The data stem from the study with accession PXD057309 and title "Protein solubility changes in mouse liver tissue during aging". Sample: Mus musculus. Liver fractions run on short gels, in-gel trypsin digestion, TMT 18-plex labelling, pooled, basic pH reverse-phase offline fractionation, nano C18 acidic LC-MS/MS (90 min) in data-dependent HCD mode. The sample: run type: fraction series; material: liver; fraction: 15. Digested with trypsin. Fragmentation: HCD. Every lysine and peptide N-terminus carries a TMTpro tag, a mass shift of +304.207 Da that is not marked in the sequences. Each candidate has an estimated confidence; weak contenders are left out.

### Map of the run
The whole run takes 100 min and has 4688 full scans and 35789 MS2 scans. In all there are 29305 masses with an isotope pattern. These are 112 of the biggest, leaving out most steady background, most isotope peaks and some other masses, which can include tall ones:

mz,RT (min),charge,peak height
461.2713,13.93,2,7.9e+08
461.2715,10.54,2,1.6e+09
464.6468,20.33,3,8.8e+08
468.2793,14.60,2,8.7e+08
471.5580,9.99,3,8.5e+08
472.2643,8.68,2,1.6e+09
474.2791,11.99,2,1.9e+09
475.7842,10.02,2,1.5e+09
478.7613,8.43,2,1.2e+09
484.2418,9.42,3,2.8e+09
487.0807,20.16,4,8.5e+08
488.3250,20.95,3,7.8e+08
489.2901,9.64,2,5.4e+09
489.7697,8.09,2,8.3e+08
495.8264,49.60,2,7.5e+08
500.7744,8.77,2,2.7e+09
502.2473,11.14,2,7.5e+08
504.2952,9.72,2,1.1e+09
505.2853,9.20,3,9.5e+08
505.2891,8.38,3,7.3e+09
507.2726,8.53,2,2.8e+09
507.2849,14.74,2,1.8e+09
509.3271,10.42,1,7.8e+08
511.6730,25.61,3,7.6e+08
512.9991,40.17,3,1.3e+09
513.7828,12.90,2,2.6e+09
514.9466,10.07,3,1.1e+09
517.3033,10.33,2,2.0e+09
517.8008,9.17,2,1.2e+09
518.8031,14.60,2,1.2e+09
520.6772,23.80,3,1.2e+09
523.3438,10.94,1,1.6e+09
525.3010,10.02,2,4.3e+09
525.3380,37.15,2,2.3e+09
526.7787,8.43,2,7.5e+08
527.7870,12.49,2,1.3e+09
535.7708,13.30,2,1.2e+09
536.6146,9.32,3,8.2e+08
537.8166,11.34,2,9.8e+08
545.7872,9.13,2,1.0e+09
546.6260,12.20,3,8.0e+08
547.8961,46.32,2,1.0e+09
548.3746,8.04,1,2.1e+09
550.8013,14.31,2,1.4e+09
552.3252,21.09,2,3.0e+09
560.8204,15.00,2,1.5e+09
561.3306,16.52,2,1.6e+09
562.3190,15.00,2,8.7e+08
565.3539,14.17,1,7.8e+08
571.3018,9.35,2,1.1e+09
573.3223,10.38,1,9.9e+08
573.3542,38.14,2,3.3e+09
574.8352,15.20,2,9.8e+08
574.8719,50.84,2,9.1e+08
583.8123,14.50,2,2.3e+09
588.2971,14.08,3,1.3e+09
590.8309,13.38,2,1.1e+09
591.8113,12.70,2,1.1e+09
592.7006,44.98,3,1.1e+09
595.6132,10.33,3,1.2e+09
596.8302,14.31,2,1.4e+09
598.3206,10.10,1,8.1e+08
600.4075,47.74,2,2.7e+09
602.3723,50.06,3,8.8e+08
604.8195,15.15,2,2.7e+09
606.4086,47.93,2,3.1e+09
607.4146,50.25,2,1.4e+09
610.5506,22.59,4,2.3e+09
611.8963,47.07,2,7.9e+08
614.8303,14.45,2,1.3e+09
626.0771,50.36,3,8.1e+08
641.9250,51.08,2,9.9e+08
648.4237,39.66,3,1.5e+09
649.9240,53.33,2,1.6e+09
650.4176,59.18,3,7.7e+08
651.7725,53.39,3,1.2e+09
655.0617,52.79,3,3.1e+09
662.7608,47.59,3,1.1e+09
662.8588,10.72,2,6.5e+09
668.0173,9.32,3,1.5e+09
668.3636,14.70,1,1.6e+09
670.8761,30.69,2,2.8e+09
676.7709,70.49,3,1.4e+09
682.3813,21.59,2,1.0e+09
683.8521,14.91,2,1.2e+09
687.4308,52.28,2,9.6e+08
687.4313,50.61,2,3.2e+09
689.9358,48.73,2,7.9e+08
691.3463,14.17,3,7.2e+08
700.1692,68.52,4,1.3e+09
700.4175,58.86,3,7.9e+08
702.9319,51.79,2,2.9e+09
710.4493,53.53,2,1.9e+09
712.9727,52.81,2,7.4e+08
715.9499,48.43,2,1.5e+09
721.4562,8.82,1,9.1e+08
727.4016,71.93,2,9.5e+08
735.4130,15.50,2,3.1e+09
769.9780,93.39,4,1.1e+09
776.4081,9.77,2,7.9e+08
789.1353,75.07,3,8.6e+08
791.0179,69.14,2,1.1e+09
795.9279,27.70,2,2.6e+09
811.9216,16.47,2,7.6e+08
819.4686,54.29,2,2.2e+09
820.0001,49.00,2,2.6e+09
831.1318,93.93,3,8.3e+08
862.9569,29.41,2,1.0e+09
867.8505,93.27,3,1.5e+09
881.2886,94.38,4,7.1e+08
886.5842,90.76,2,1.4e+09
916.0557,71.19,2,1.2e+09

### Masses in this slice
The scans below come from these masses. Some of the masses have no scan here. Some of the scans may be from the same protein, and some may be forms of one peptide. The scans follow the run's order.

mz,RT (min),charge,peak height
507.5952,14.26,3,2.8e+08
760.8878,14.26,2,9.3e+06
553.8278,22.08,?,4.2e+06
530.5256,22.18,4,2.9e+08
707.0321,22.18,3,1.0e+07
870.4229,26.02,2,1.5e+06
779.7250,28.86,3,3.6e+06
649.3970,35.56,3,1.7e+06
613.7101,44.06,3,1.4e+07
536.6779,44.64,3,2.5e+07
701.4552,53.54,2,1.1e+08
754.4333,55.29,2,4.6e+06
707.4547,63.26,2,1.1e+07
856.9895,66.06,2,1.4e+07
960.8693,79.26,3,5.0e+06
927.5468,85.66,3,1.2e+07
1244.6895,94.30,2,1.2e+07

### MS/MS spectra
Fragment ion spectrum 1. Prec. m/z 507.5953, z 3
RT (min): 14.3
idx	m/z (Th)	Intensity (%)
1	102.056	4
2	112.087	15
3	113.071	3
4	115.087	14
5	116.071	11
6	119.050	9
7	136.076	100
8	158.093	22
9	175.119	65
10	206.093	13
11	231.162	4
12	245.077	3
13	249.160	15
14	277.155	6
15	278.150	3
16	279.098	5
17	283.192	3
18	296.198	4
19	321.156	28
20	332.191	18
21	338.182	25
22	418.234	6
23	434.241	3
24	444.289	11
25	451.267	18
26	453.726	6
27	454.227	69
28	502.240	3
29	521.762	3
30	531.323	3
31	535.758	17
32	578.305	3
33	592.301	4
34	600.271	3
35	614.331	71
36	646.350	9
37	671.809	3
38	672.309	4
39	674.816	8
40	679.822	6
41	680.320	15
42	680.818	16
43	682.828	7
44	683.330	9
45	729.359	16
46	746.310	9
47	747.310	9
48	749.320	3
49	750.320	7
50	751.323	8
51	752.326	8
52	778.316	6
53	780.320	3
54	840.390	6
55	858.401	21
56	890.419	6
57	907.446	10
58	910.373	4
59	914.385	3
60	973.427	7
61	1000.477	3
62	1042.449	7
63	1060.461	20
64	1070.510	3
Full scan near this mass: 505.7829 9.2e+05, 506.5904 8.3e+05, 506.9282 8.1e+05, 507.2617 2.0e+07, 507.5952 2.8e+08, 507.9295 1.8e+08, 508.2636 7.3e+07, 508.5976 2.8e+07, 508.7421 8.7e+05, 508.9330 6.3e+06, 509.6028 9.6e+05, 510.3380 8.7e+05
Peptide: RSDEDYLYR (99%)
Protein: NADPH--cytochrome P450 reductase (Por, P37040)
What each peak is:
136.076 imm(Y)
614.331 y4
454.227 b5^2
175.119 y1
321.156 y2-NH3
338.182 y2
158.093 y1-NH3
858.401 y6
1060.461 y8
332.191 b3^2
451.267 y3
535.758 b6^2
729.359 y5
249.160 int YL-CO
112.087 imm(R-NH3)
907.446 b5
646.350 b3-NH3
973.427 y7
1042.449 y8-H2O
277.155 int YL
840.390 y6-H2O
890.419 b5-NH3
279.098 int DY
231.162 b1^2
102.056 imm(E)
592.301 b7^2
531.323 b2-NH3
245.077 int DE
1070.510 b6
434.241 y3-NH3

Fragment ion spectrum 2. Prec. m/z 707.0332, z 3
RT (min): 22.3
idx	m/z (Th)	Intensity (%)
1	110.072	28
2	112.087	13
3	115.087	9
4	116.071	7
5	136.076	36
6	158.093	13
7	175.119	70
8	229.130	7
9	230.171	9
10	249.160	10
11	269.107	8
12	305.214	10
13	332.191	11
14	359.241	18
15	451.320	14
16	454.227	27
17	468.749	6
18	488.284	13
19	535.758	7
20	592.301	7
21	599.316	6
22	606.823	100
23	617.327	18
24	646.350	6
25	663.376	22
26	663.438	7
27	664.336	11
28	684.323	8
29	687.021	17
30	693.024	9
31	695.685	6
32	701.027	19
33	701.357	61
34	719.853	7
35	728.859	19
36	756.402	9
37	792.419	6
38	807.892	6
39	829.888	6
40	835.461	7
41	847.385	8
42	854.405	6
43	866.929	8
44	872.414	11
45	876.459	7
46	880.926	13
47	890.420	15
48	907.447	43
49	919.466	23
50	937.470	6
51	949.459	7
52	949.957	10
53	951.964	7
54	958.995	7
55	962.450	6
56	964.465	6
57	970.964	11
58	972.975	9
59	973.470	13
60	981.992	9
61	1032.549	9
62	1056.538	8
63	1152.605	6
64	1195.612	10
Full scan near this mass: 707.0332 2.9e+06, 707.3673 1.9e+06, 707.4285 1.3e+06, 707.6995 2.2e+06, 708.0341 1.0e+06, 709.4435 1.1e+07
Against scan 1, this peptide measures about 598.31 Da heavier. Shared peaks include that scan's b3^2, b5, b5^2, b6^2, b7^2 and y1.
Peptide: RSDEDYLYREELAR (99%)
Protein: NADPH--cytochrome P450 reductase (Por, P37040)
What each peak is:
606.823 y9^2
175.119 y1
701.357 precursor-NH3^3
907.447 b5
136.076 imm(Y)
454.227 b5^2
919.466 y7-NH3
663.376 b3
728.859 y11^2
701.027 precursor-H2O^3
617.327 y5
359.241 y3
890.420 b5-NH3
880.926 b11^2
112.087 imm(R-NH3)
488.284 y4
158.093 y1-NH3
332.191 b3^2
664.336 y10^2
872.414 b11-NH3^2
1195.612 y9-NH3
305.214 whole tag
756.402 y6-NH3
1032.549 y8-NH3
229.130 y2-NH3
592.301 b7^2
719.853 y11-H2O^2
535.758 b6^2
792.419 b4
599.316 y5-H2O
937.470 b12^2
646.350 b3-NH3
807.892 b10-NH3^2
829.888 y13^2
468.749 y7^2
964.465 b13-NH3^2

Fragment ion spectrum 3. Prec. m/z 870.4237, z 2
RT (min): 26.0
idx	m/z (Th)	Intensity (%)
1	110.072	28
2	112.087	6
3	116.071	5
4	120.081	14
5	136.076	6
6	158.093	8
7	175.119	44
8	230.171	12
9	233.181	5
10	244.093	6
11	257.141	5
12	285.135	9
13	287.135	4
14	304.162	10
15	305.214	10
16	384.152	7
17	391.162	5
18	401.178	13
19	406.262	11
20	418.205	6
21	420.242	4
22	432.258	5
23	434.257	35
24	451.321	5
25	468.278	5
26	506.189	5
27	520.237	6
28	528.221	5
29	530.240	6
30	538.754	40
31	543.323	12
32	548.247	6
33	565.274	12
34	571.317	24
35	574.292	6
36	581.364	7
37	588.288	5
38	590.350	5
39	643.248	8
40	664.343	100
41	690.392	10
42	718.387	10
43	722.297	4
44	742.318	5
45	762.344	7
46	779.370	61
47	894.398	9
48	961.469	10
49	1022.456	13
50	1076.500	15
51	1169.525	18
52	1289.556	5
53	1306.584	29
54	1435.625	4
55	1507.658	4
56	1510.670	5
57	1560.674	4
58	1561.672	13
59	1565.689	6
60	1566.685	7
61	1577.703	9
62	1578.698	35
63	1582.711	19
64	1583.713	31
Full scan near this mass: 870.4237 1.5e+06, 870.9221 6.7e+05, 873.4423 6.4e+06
Peptide: EHFQDDVFNER (99%)
Protein: Nicotinamide phosphoribosyltransferase (Nampt, Q99KQ4)
What each peak is:
664.343 y5
779.370 y6
175.119 y1
538.754 b6^2
434.257 b1
1306.584 y10
110.072 imm(H)
571.317 b2
1169.525 y9
1076.500 b6
120.081 imm(F)
1022.456 y8
401.178 y3-NH3
543.323 a2
565.274 y4
406.262 a1
718.387 b3
690.392 a3
961.469 b5
304.162 y2
305.214 whole tag
285.135 int HF
894.398 y7
158.093 y1-NH3
762.344 y6-NH3
244.093 int QD
418.205 y3
548.247 y4-NH3
530.240 b6-NH3^2
112.087 imm(R-NH3)
588.288 b7^2
506.189 int FQDD
1289.556 y10-NH3
391.162 int FQD
257.141 int HF-CO
528.221 int HFQD
287.135 y2-NH3

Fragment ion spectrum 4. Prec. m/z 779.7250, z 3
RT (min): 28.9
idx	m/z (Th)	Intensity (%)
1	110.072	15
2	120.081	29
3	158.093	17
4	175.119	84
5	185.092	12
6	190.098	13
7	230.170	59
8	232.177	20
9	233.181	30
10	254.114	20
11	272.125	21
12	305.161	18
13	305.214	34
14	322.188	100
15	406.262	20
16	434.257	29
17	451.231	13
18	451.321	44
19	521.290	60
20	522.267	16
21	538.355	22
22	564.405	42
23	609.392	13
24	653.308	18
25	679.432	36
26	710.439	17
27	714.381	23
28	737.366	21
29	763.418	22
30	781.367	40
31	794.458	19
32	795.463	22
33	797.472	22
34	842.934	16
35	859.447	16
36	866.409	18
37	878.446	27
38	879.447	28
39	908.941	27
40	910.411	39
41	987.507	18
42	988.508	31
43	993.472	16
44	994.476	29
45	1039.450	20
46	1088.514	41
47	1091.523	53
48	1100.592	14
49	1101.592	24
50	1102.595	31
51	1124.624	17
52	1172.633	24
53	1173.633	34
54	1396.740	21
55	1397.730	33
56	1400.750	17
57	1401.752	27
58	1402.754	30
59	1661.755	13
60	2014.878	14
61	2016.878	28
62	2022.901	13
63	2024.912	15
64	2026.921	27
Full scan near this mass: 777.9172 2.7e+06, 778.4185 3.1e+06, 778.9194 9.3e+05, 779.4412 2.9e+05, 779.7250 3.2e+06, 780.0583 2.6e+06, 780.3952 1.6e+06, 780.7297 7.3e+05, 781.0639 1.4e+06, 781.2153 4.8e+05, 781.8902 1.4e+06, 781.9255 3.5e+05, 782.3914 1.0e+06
Peptide: TDSEEKEEQMAEFR (99%)
Protein: Tryptophan 2,3-dioxygenase (Tdo2, P48776)
What each peak is:
322.188 y2
175.119 y1
521.290 b2
781.367 y6
910.411 y7
305.214 whole tag
120.081 imm(F)
908.941 y12^2
714.381 b7^2
737.366 b4
406.262 b1
1039.450 y8
866.409 b5
305.161 y2-NH3
653.308 y5
158.093 y1-NH3
522.267 y4
842.934 b9^2
451.231 y3

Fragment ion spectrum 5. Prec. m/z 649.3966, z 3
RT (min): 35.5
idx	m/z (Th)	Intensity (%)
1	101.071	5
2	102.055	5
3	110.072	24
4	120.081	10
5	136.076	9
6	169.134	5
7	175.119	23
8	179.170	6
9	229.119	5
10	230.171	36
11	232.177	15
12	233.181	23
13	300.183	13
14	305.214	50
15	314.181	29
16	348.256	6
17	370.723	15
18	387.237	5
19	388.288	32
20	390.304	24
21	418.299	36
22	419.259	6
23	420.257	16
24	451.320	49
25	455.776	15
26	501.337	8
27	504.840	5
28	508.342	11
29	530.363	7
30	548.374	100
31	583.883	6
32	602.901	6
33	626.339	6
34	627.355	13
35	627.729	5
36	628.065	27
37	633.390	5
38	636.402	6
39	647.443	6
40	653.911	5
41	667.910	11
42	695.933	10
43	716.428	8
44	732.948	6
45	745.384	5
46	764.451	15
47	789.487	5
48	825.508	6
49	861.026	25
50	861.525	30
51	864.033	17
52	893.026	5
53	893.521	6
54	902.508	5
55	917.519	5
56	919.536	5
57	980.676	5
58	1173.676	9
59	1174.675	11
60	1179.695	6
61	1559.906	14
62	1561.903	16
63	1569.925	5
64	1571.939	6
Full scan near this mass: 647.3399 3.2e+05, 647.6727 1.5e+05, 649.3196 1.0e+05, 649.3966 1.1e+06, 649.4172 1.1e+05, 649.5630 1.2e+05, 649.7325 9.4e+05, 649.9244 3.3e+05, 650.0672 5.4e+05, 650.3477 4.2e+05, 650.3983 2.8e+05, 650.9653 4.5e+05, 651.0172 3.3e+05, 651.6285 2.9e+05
Peptide: QGHIVAISSIQGK (99%)
Protein: Dehydrogenase/reductase SDR family member 7B (Dhrs7b, Q99J47)
What each peak is:
305.214 whole tag
451.320 y1
314.181 b3^2
110.072 imm(H)
420.257 b5^2
455.776 b6^2
370.723 b4^2
627.355 b3
508.342 y2
636.402 y3
893.521 b6-NH3
101.071 imm(Q)

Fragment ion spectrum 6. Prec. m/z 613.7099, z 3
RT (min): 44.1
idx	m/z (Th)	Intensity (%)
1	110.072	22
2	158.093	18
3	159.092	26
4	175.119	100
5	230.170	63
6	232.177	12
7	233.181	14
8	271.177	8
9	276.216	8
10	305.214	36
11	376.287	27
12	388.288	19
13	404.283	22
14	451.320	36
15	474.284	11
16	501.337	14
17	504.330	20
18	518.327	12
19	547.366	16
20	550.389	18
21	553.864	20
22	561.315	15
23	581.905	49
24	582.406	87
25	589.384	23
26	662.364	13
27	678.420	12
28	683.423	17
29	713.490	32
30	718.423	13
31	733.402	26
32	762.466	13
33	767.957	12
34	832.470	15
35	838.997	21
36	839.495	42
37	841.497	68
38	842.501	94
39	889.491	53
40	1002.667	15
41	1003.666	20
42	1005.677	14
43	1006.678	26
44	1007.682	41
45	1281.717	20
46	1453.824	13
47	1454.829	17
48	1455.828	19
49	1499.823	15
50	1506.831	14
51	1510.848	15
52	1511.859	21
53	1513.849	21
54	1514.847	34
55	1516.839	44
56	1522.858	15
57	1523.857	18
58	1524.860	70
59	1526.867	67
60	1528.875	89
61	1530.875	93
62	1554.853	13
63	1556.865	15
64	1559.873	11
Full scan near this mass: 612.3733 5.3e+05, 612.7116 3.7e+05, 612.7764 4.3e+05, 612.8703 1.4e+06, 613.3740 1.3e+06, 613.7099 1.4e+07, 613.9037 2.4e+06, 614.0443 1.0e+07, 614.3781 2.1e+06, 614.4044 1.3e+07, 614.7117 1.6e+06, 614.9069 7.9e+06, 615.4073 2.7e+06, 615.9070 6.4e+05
Peptide: VNKGVATSWLR (99%)
Protein: NADPH--cytochrome P450 reductase (Por, P37040)
What each peak is:
175.119 y1
889.491 y8
305.214 whole tag
376.287 a1
733.402 y6
159.092 imm(W)
589.384 b6^2
404.283 b1
553.864 b5^2
504.330 b4^2
158.093 y1-NH3
683.423 b8^2
561.315 y4
832.470 y7
718.423 y10^2
662.364 y5
518.327 b2
474.284 y3
271.177 y2-NH3

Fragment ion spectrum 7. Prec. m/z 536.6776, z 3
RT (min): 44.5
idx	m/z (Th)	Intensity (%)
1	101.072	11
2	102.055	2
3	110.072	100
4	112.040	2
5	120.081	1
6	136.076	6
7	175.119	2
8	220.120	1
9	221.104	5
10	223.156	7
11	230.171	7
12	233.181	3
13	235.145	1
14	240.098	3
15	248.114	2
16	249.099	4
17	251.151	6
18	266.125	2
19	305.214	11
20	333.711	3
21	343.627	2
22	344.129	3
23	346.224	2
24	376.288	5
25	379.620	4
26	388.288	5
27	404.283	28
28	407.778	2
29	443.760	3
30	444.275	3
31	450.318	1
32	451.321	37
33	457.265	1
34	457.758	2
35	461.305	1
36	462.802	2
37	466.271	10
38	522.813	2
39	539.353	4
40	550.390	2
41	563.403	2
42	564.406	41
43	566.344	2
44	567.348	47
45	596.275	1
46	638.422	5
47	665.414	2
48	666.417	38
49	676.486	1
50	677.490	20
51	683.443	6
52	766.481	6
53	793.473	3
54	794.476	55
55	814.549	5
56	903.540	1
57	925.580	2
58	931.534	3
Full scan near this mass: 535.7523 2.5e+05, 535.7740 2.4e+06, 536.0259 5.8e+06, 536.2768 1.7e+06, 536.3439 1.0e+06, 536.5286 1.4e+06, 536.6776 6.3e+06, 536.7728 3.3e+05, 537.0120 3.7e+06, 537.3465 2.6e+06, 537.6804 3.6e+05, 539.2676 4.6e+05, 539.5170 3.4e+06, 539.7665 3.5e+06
Peptide: VYVQHLLK (99%)
Protein: NADPH--cytochrome P450 reductase (Por, P37040)
What each peak is:
110.072 imm(H)
794.476 b4
567.348 b2
564.406 y2
666.417 b3
451.321 y1
404.283 b1
677.490 y3
101.072 imm(Q)
305.214 whole tag
466.271 b5^2
223.156 int HL-CO
251.151 int HL
766.481 a4
136.076 imm(Y)
638.422 a3
376.288 a1
814.549 y4
539.353 a2
931.534 b5
407.778 y4^2
457.758 b5-NH3^2
522.813 b6^2
266.125 int QH
925.580 y5-NH3
457.265 b5-H2O^2
903.540 a5

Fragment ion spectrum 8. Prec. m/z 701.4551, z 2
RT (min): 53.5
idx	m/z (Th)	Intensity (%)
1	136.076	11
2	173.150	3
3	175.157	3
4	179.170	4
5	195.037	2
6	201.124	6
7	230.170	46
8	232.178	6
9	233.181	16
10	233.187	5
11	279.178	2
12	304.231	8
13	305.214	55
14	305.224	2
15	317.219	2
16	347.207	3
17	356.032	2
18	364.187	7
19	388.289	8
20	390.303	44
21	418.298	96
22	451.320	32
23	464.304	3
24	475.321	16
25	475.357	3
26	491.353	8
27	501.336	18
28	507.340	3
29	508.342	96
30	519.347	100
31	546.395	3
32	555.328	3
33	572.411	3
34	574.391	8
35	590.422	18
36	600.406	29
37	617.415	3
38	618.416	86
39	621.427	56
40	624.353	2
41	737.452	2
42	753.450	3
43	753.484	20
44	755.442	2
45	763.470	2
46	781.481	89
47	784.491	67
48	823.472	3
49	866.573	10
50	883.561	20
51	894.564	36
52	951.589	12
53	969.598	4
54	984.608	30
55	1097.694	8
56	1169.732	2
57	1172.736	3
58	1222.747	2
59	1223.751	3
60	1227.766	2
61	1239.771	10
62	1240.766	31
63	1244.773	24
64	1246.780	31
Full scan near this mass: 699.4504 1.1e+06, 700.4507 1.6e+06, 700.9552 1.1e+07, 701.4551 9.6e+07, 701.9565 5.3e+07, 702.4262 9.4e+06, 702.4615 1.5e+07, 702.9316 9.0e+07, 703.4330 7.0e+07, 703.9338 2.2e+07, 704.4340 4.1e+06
Peptide: LTVYLGK (99%)
Protein: Beta-arrestin-1 (Arrb1, Q8BWG8) (or a close relative)
What each peak is:
519.347 b2
418.298 b1
508.342 y2
781.481 b4
618.416 b3
784.491 y4
621.427 y3
305.214 whole tag
390.303 a1
894.564 b5
451.320 y1
984.608 y6
600.406 b3-H2O
883.561 y5
753.484 a4
590.422 a3
501.336 b2-H2O
951.589 b6
136.076 imm(Y)
866.573 a5
491.353 a2
364.187 int TVY
201.124 int TV
763.470 b4-H2O

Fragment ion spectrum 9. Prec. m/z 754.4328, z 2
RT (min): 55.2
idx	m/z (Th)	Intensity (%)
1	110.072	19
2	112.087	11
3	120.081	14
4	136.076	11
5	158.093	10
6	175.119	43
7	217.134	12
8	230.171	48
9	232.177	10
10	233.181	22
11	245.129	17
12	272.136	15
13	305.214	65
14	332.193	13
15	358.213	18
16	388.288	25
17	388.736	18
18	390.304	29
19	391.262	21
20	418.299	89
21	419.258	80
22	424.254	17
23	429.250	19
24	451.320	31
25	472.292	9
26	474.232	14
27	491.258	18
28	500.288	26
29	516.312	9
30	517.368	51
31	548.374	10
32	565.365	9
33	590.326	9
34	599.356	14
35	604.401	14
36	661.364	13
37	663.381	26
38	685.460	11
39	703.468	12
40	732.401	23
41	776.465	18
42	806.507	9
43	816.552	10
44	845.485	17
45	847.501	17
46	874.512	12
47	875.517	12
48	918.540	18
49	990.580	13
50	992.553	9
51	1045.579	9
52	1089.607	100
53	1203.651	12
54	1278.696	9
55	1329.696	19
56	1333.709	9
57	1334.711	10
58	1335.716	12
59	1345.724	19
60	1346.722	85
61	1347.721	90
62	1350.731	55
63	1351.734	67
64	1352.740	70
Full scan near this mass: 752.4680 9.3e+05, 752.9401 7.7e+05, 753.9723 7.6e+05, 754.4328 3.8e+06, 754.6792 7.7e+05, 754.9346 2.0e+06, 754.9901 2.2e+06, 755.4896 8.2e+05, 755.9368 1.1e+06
Peptide: NPFLAAVTTNR (99%)
Protein: NADPH--cytochrome P450 reductase (Por, P37040)
What each peak is:
1089.607 y10
419.258 b1
305.214 whole tag
175.119 y1
663.381 b3
500.288 int PFLAA
732.401 y7
391.262 a1
429.250 int PFLA
918.540 b6
776.465 b4
358.213 int PFL
491.258 y4
845.485 y8
847.501 b5
272.136 y2-NH3
599.356 int PFLAAV
120.081 imm(F)
474.232 y4-NH3
661.364 y6
112.087 imm(R-NH3)
158.093 y1-NH3
992.553 y9
590.326 y5
516.312 b2
Probably mixed in: LVSVLQNK/2 at m/z 754.99, with y1 451.320, b2 517.368, y2 565.365, b3 604.401, b4 703.468, y4 806.507, b5 816.552

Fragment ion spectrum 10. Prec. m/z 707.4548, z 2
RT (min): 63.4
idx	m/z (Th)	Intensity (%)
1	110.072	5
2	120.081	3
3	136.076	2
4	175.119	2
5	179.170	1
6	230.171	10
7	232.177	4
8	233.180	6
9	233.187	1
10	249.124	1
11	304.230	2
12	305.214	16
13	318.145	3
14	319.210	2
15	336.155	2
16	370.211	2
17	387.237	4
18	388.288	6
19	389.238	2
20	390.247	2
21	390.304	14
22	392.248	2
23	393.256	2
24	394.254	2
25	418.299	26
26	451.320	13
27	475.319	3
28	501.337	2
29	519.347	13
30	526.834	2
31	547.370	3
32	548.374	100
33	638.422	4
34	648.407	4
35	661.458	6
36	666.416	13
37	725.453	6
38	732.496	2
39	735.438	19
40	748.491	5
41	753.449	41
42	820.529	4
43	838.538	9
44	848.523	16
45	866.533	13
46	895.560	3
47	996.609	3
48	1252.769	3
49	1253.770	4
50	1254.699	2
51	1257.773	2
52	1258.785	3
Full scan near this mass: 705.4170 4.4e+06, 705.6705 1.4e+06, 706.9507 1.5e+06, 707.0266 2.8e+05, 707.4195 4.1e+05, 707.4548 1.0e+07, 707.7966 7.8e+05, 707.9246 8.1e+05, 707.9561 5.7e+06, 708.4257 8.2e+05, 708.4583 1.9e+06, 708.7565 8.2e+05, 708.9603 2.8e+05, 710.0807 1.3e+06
Peptide: FTISLPK (90%)
Protein: Periaxin (Prx, O55103)
What each peak is:
548.374 y2
753.449 b4
735.438 b4-H2O
848.523 b5-H2O
305.214 whole tag
666.416 b3
866.533 b5
451.320 y1
838.538 a5
725.453 a4
661.458 y3
748.491 y4
648.407 b3-H2O
638.422 a3
120.081 imm(F)

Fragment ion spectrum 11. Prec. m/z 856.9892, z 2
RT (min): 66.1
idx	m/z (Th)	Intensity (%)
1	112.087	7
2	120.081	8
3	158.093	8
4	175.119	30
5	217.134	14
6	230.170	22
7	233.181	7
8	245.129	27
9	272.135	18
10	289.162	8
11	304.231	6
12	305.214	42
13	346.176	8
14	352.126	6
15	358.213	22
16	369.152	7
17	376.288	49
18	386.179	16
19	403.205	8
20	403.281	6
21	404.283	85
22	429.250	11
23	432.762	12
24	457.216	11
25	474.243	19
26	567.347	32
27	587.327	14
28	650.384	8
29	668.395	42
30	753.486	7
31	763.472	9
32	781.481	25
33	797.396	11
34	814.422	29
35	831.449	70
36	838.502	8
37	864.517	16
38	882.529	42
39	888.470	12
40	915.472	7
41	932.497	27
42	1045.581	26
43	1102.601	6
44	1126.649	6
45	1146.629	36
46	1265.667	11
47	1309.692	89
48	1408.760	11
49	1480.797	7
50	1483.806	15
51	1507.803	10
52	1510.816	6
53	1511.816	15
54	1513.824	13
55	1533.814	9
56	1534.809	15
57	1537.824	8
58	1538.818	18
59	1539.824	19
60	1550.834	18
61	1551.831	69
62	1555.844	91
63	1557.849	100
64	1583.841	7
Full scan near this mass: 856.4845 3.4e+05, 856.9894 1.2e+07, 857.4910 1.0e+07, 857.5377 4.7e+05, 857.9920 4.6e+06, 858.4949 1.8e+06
Peptide: VYTLTPFLANNR (99%)
Protein: Beta-arrestin-1 (Arrb1, Q8BWG8)
What each peak is:
1309.692 y11
404.283 b1
831.449 y7
376.288 a1
305.214 whole tag
668.395 b3
882.529 b5
1146.629 y10
567.347 b2
175.119 y1
814.422 y7-NH3
932.497 y8
245.129 int PF
1045.581 y9
781.481 b4
358.213 int PFL
474.243 y4
272.135 y2-NH3
864.517 b5-H2O
386.179 y3-NH3
587.327 y5
217.134 int PF-CO
457.216 y4-NH3
429.250 int PFLA
763.472 b4-H2O
289.162 y2
158.093 y1-NH3
403.205 y3
650.384 b3-H2O
120.081 imm(F)
346.176 int TPF
753.486 a4
112.087 imm(R-NH3)
915.472 y8-NH3
1126.649 b7

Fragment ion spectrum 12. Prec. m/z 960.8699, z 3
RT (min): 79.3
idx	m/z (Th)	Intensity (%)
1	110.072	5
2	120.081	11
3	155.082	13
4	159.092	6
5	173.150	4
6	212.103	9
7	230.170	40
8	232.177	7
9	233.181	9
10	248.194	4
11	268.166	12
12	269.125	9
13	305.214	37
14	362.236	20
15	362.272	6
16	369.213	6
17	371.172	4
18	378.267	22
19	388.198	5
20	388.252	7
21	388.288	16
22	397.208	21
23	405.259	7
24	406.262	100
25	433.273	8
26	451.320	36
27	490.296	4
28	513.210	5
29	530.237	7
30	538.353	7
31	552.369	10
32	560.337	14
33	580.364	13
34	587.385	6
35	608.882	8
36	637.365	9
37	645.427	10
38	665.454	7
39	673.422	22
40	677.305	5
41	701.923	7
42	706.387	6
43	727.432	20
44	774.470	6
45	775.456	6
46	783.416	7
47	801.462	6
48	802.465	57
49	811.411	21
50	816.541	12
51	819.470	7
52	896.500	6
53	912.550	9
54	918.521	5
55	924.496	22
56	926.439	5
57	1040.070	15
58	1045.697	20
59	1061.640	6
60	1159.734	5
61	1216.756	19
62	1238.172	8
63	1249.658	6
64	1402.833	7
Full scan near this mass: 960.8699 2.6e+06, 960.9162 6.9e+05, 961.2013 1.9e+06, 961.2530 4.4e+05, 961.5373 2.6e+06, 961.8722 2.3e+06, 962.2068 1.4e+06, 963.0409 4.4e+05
Peptide: TPGLEPNGFNFWGKFEK (99%)
Protein: Tryptophan 2,3-dioxygenase (Tdo2, P48776)
What each peak is:
406.262 b1
802.465 b5
305.214 whole tag
451.320 y1
673.422 b4
378.267 a1
397.208 int PGLE
727.432 y3
1216.756 y5
1040.070 y12^2
560.337 b3
580.364 y2
155.082 int PG
268.166 int PGL
120.081 imm(F)
645.427 a4
212.103 int PN
269.125 int PNG
608.882 y5^2
1238.172 y16^2
1402.833 y6
701.923 y6^2
530.237 int PNGFN
159.092 imm(W)
775.456 y7^2
774.470 a5
677.305 int PNGFNF
1159.734 y4

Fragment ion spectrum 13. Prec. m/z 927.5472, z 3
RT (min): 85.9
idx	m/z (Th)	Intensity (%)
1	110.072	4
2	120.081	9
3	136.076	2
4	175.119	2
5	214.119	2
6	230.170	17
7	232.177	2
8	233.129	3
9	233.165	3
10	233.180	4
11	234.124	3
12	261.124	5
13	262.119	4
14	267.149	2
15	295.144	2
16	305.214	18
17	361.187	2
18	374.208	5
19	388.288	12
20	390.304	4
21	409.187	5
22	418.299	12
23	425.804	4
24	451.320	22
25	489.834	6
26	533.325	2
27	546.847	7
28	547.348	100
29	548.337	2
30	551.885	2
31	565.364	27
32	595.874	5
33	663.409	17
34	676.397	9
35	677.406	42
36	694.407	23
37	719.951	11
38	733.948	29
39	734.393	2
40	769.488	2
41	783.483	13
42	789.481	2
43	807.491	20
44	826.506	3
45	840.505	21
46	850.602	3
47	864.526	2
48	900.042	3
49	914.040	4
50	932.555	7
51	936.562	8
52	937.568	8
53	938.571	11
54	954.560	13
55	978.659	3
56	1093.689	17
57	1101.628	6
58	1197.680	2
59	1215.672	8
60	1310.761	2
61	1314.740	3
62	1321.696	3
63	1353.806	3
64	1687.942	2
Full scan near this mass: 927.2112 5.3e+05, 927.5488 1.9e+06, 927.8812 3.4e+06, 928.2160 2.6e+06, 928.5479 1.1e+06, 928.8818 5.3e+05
Peptide: LKQDPYLVNFFLENK (99%)
Protein: FHF complex subunit HOOK interacting protein 2A (Fhip2a, Q8CDM8)
What each peak is:
547.348 b4^2
677.406 b6^2
733.948 b7^2
565.364 y2
694.407 y3
451.320 y1
840.505 b9^2
807.491 y4
305.214 whole tag
1093.689 b4
954.560 y5
783.483 b8^2
418.299 b1
120.081 imm(F)
676.397 y3-H2O
1215.672 y7
1101.628 y6
489.834 b3^2
374.208 int PYL
261.124 int PY
409.187 int NFF
595.874 b5^2
390.304 a1
262.119 int NF
914.040 b10^2
425.804 b2^2
850.602 b2
1314.740 y8
1353.806 b6
233.129 int PY-CO
234.124 int NF-CO
978.659 b3
214.119 int VN
789.481 y4-H2O
295.144 int FF
267.149 int FF-CO
734.393 int PYLVNF
1687.942 y11
136.076 imm(Y)
361.187 int VNF
548.337 y2-NH3

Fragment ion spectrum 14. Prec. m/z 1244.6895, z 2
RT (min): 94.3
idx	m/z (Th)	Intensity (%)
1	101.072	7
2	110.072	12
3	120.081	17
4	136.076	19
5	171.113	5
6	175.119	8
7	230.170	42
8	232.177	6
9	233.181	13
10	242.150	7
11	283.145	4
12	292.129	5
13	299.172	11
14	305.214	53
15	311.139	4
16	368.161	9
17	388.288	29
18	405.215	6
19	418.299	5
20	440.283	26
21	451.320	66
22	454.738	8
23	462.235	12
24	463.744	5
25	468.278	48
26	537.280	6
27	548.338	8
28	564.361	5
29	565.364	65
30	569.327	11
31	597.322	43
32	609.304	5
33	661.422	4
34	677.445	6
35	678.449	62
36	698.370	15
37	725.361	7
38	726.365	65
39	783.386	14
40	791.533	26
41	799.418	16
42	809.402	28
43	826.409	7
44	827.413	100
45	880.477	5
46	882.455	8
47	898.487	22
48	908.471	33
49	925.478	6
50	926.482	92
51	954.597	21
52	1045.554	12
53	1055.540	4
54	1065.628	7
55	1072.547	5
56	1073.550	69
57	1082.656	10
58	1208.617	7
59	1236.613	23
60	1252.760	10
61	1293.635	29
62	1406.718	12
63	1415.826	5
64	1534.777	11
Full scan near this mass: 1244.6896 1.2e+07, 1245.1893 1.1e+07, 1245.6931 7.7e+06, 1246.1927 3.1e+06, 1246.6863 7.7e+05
Peptide: YEETVFYGLQYILNK (99%)
Protein: Nicotinamide phosphoribosyltransferase (Nampt, Q99KQ4)
What each peak is:
827.413 b4
926.482 b5
1073.550 b6
451.320 y1
726.365 b3
565.364 y2
678.449 y3
305.214 whole tag
468.278 b1
597.322 b2
908.471 b5-H2O
1293.635 b8
809.402 b4-H2O
440.283 a1
791.533 y4
1236.613 b7
898.487 a5
954.597 y5
136.076 imm(Y)
120.081 imm(F)
799.418 a4
698.370 a3
1045.554 a6
462.235 int YGLQ
1406.718 b9
1534.777 b10
299.172 int GLQ
569.327 a2
1252.760 y8
1082.656 y6
368.161 int FYG
548.338 y2-NH3
242.150 int LQ
101.072 imm(Q)
1065.628 y6-NH3
1208.617 a7
405.215 int LQY
171.113 int GL
1415.826 y9
292.129 int QY
1055.540 b6-H2O
283.145 int FY-CO
311.139 int FY
661.422 y3-NH3

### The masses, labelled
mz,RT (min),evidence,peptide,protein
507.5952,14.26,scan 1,RSDEDYLYR,Por
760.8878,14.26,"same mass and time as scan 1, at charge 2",RSDEDYLYR,Por
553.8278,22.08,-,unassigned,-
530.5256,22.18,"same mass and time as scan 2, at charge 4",RSDEDYLYREELAR,Por
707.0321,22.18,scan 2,RSDEDYLYREELAR,Por
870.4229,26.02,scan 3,EHFQDDVFNER,Nampt
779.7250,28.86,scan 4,TDSEEKEEQMAEFR,Tdo2
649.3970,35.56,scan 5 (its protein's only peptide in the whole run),QGHIVAISSIQGK,Dhrs7b (rests on one peptide)
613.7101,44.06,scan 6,VNKGVATSWLR,Por
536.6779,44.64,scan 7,VYVQHLLK,Por
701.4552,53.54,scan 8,LTVYLGK,Arrb1 (or a close relative)
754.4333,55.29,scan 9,NPFLAAVTTNR,Por
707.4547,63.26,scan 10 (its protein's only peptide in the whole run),FTISLPK,Prx (rests on one peptide)
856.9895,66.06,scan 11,VYTLTPFLANNR,Arrb1
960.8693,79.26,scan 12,TPGLEPNGFNFWGKFEK,Tdo2
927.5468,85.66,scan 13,LKQDPYLVNFFLENK,Fhip2a
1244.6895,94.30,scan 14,YEETVFYGLQYILNK,Nampt

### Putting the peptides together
- Scans 1, 2, 6, 7 and 9: 5 peptides of NADPH--cytochrome P450 reductase (Por, P37040). These scans cover residues 280-290, 485-495, 568-581 and 603-610 of its 678 residues.
- Scans 3 and 14: 2 peptides of Nicotinamide phosphoribosyltransferase (Nampt, Q99KQ4). These scans cover residues 54-68 and 89-99 of its 491 residues.
- Scans 4 and 12: 2 peptides of Tryptophan 2,3-dioxygenase (Tdo2, P48776). These scans cover residues 212-228 and 245-258 of its 406 residues.
- Scans 8 and 11: 2 peptides of Beta-arrestin-1 (Arrb1, Q8BWG8). These scans cover residues 18-24 and 271-282 of its 418 residues. 1 of the peptides could also come from a close relative.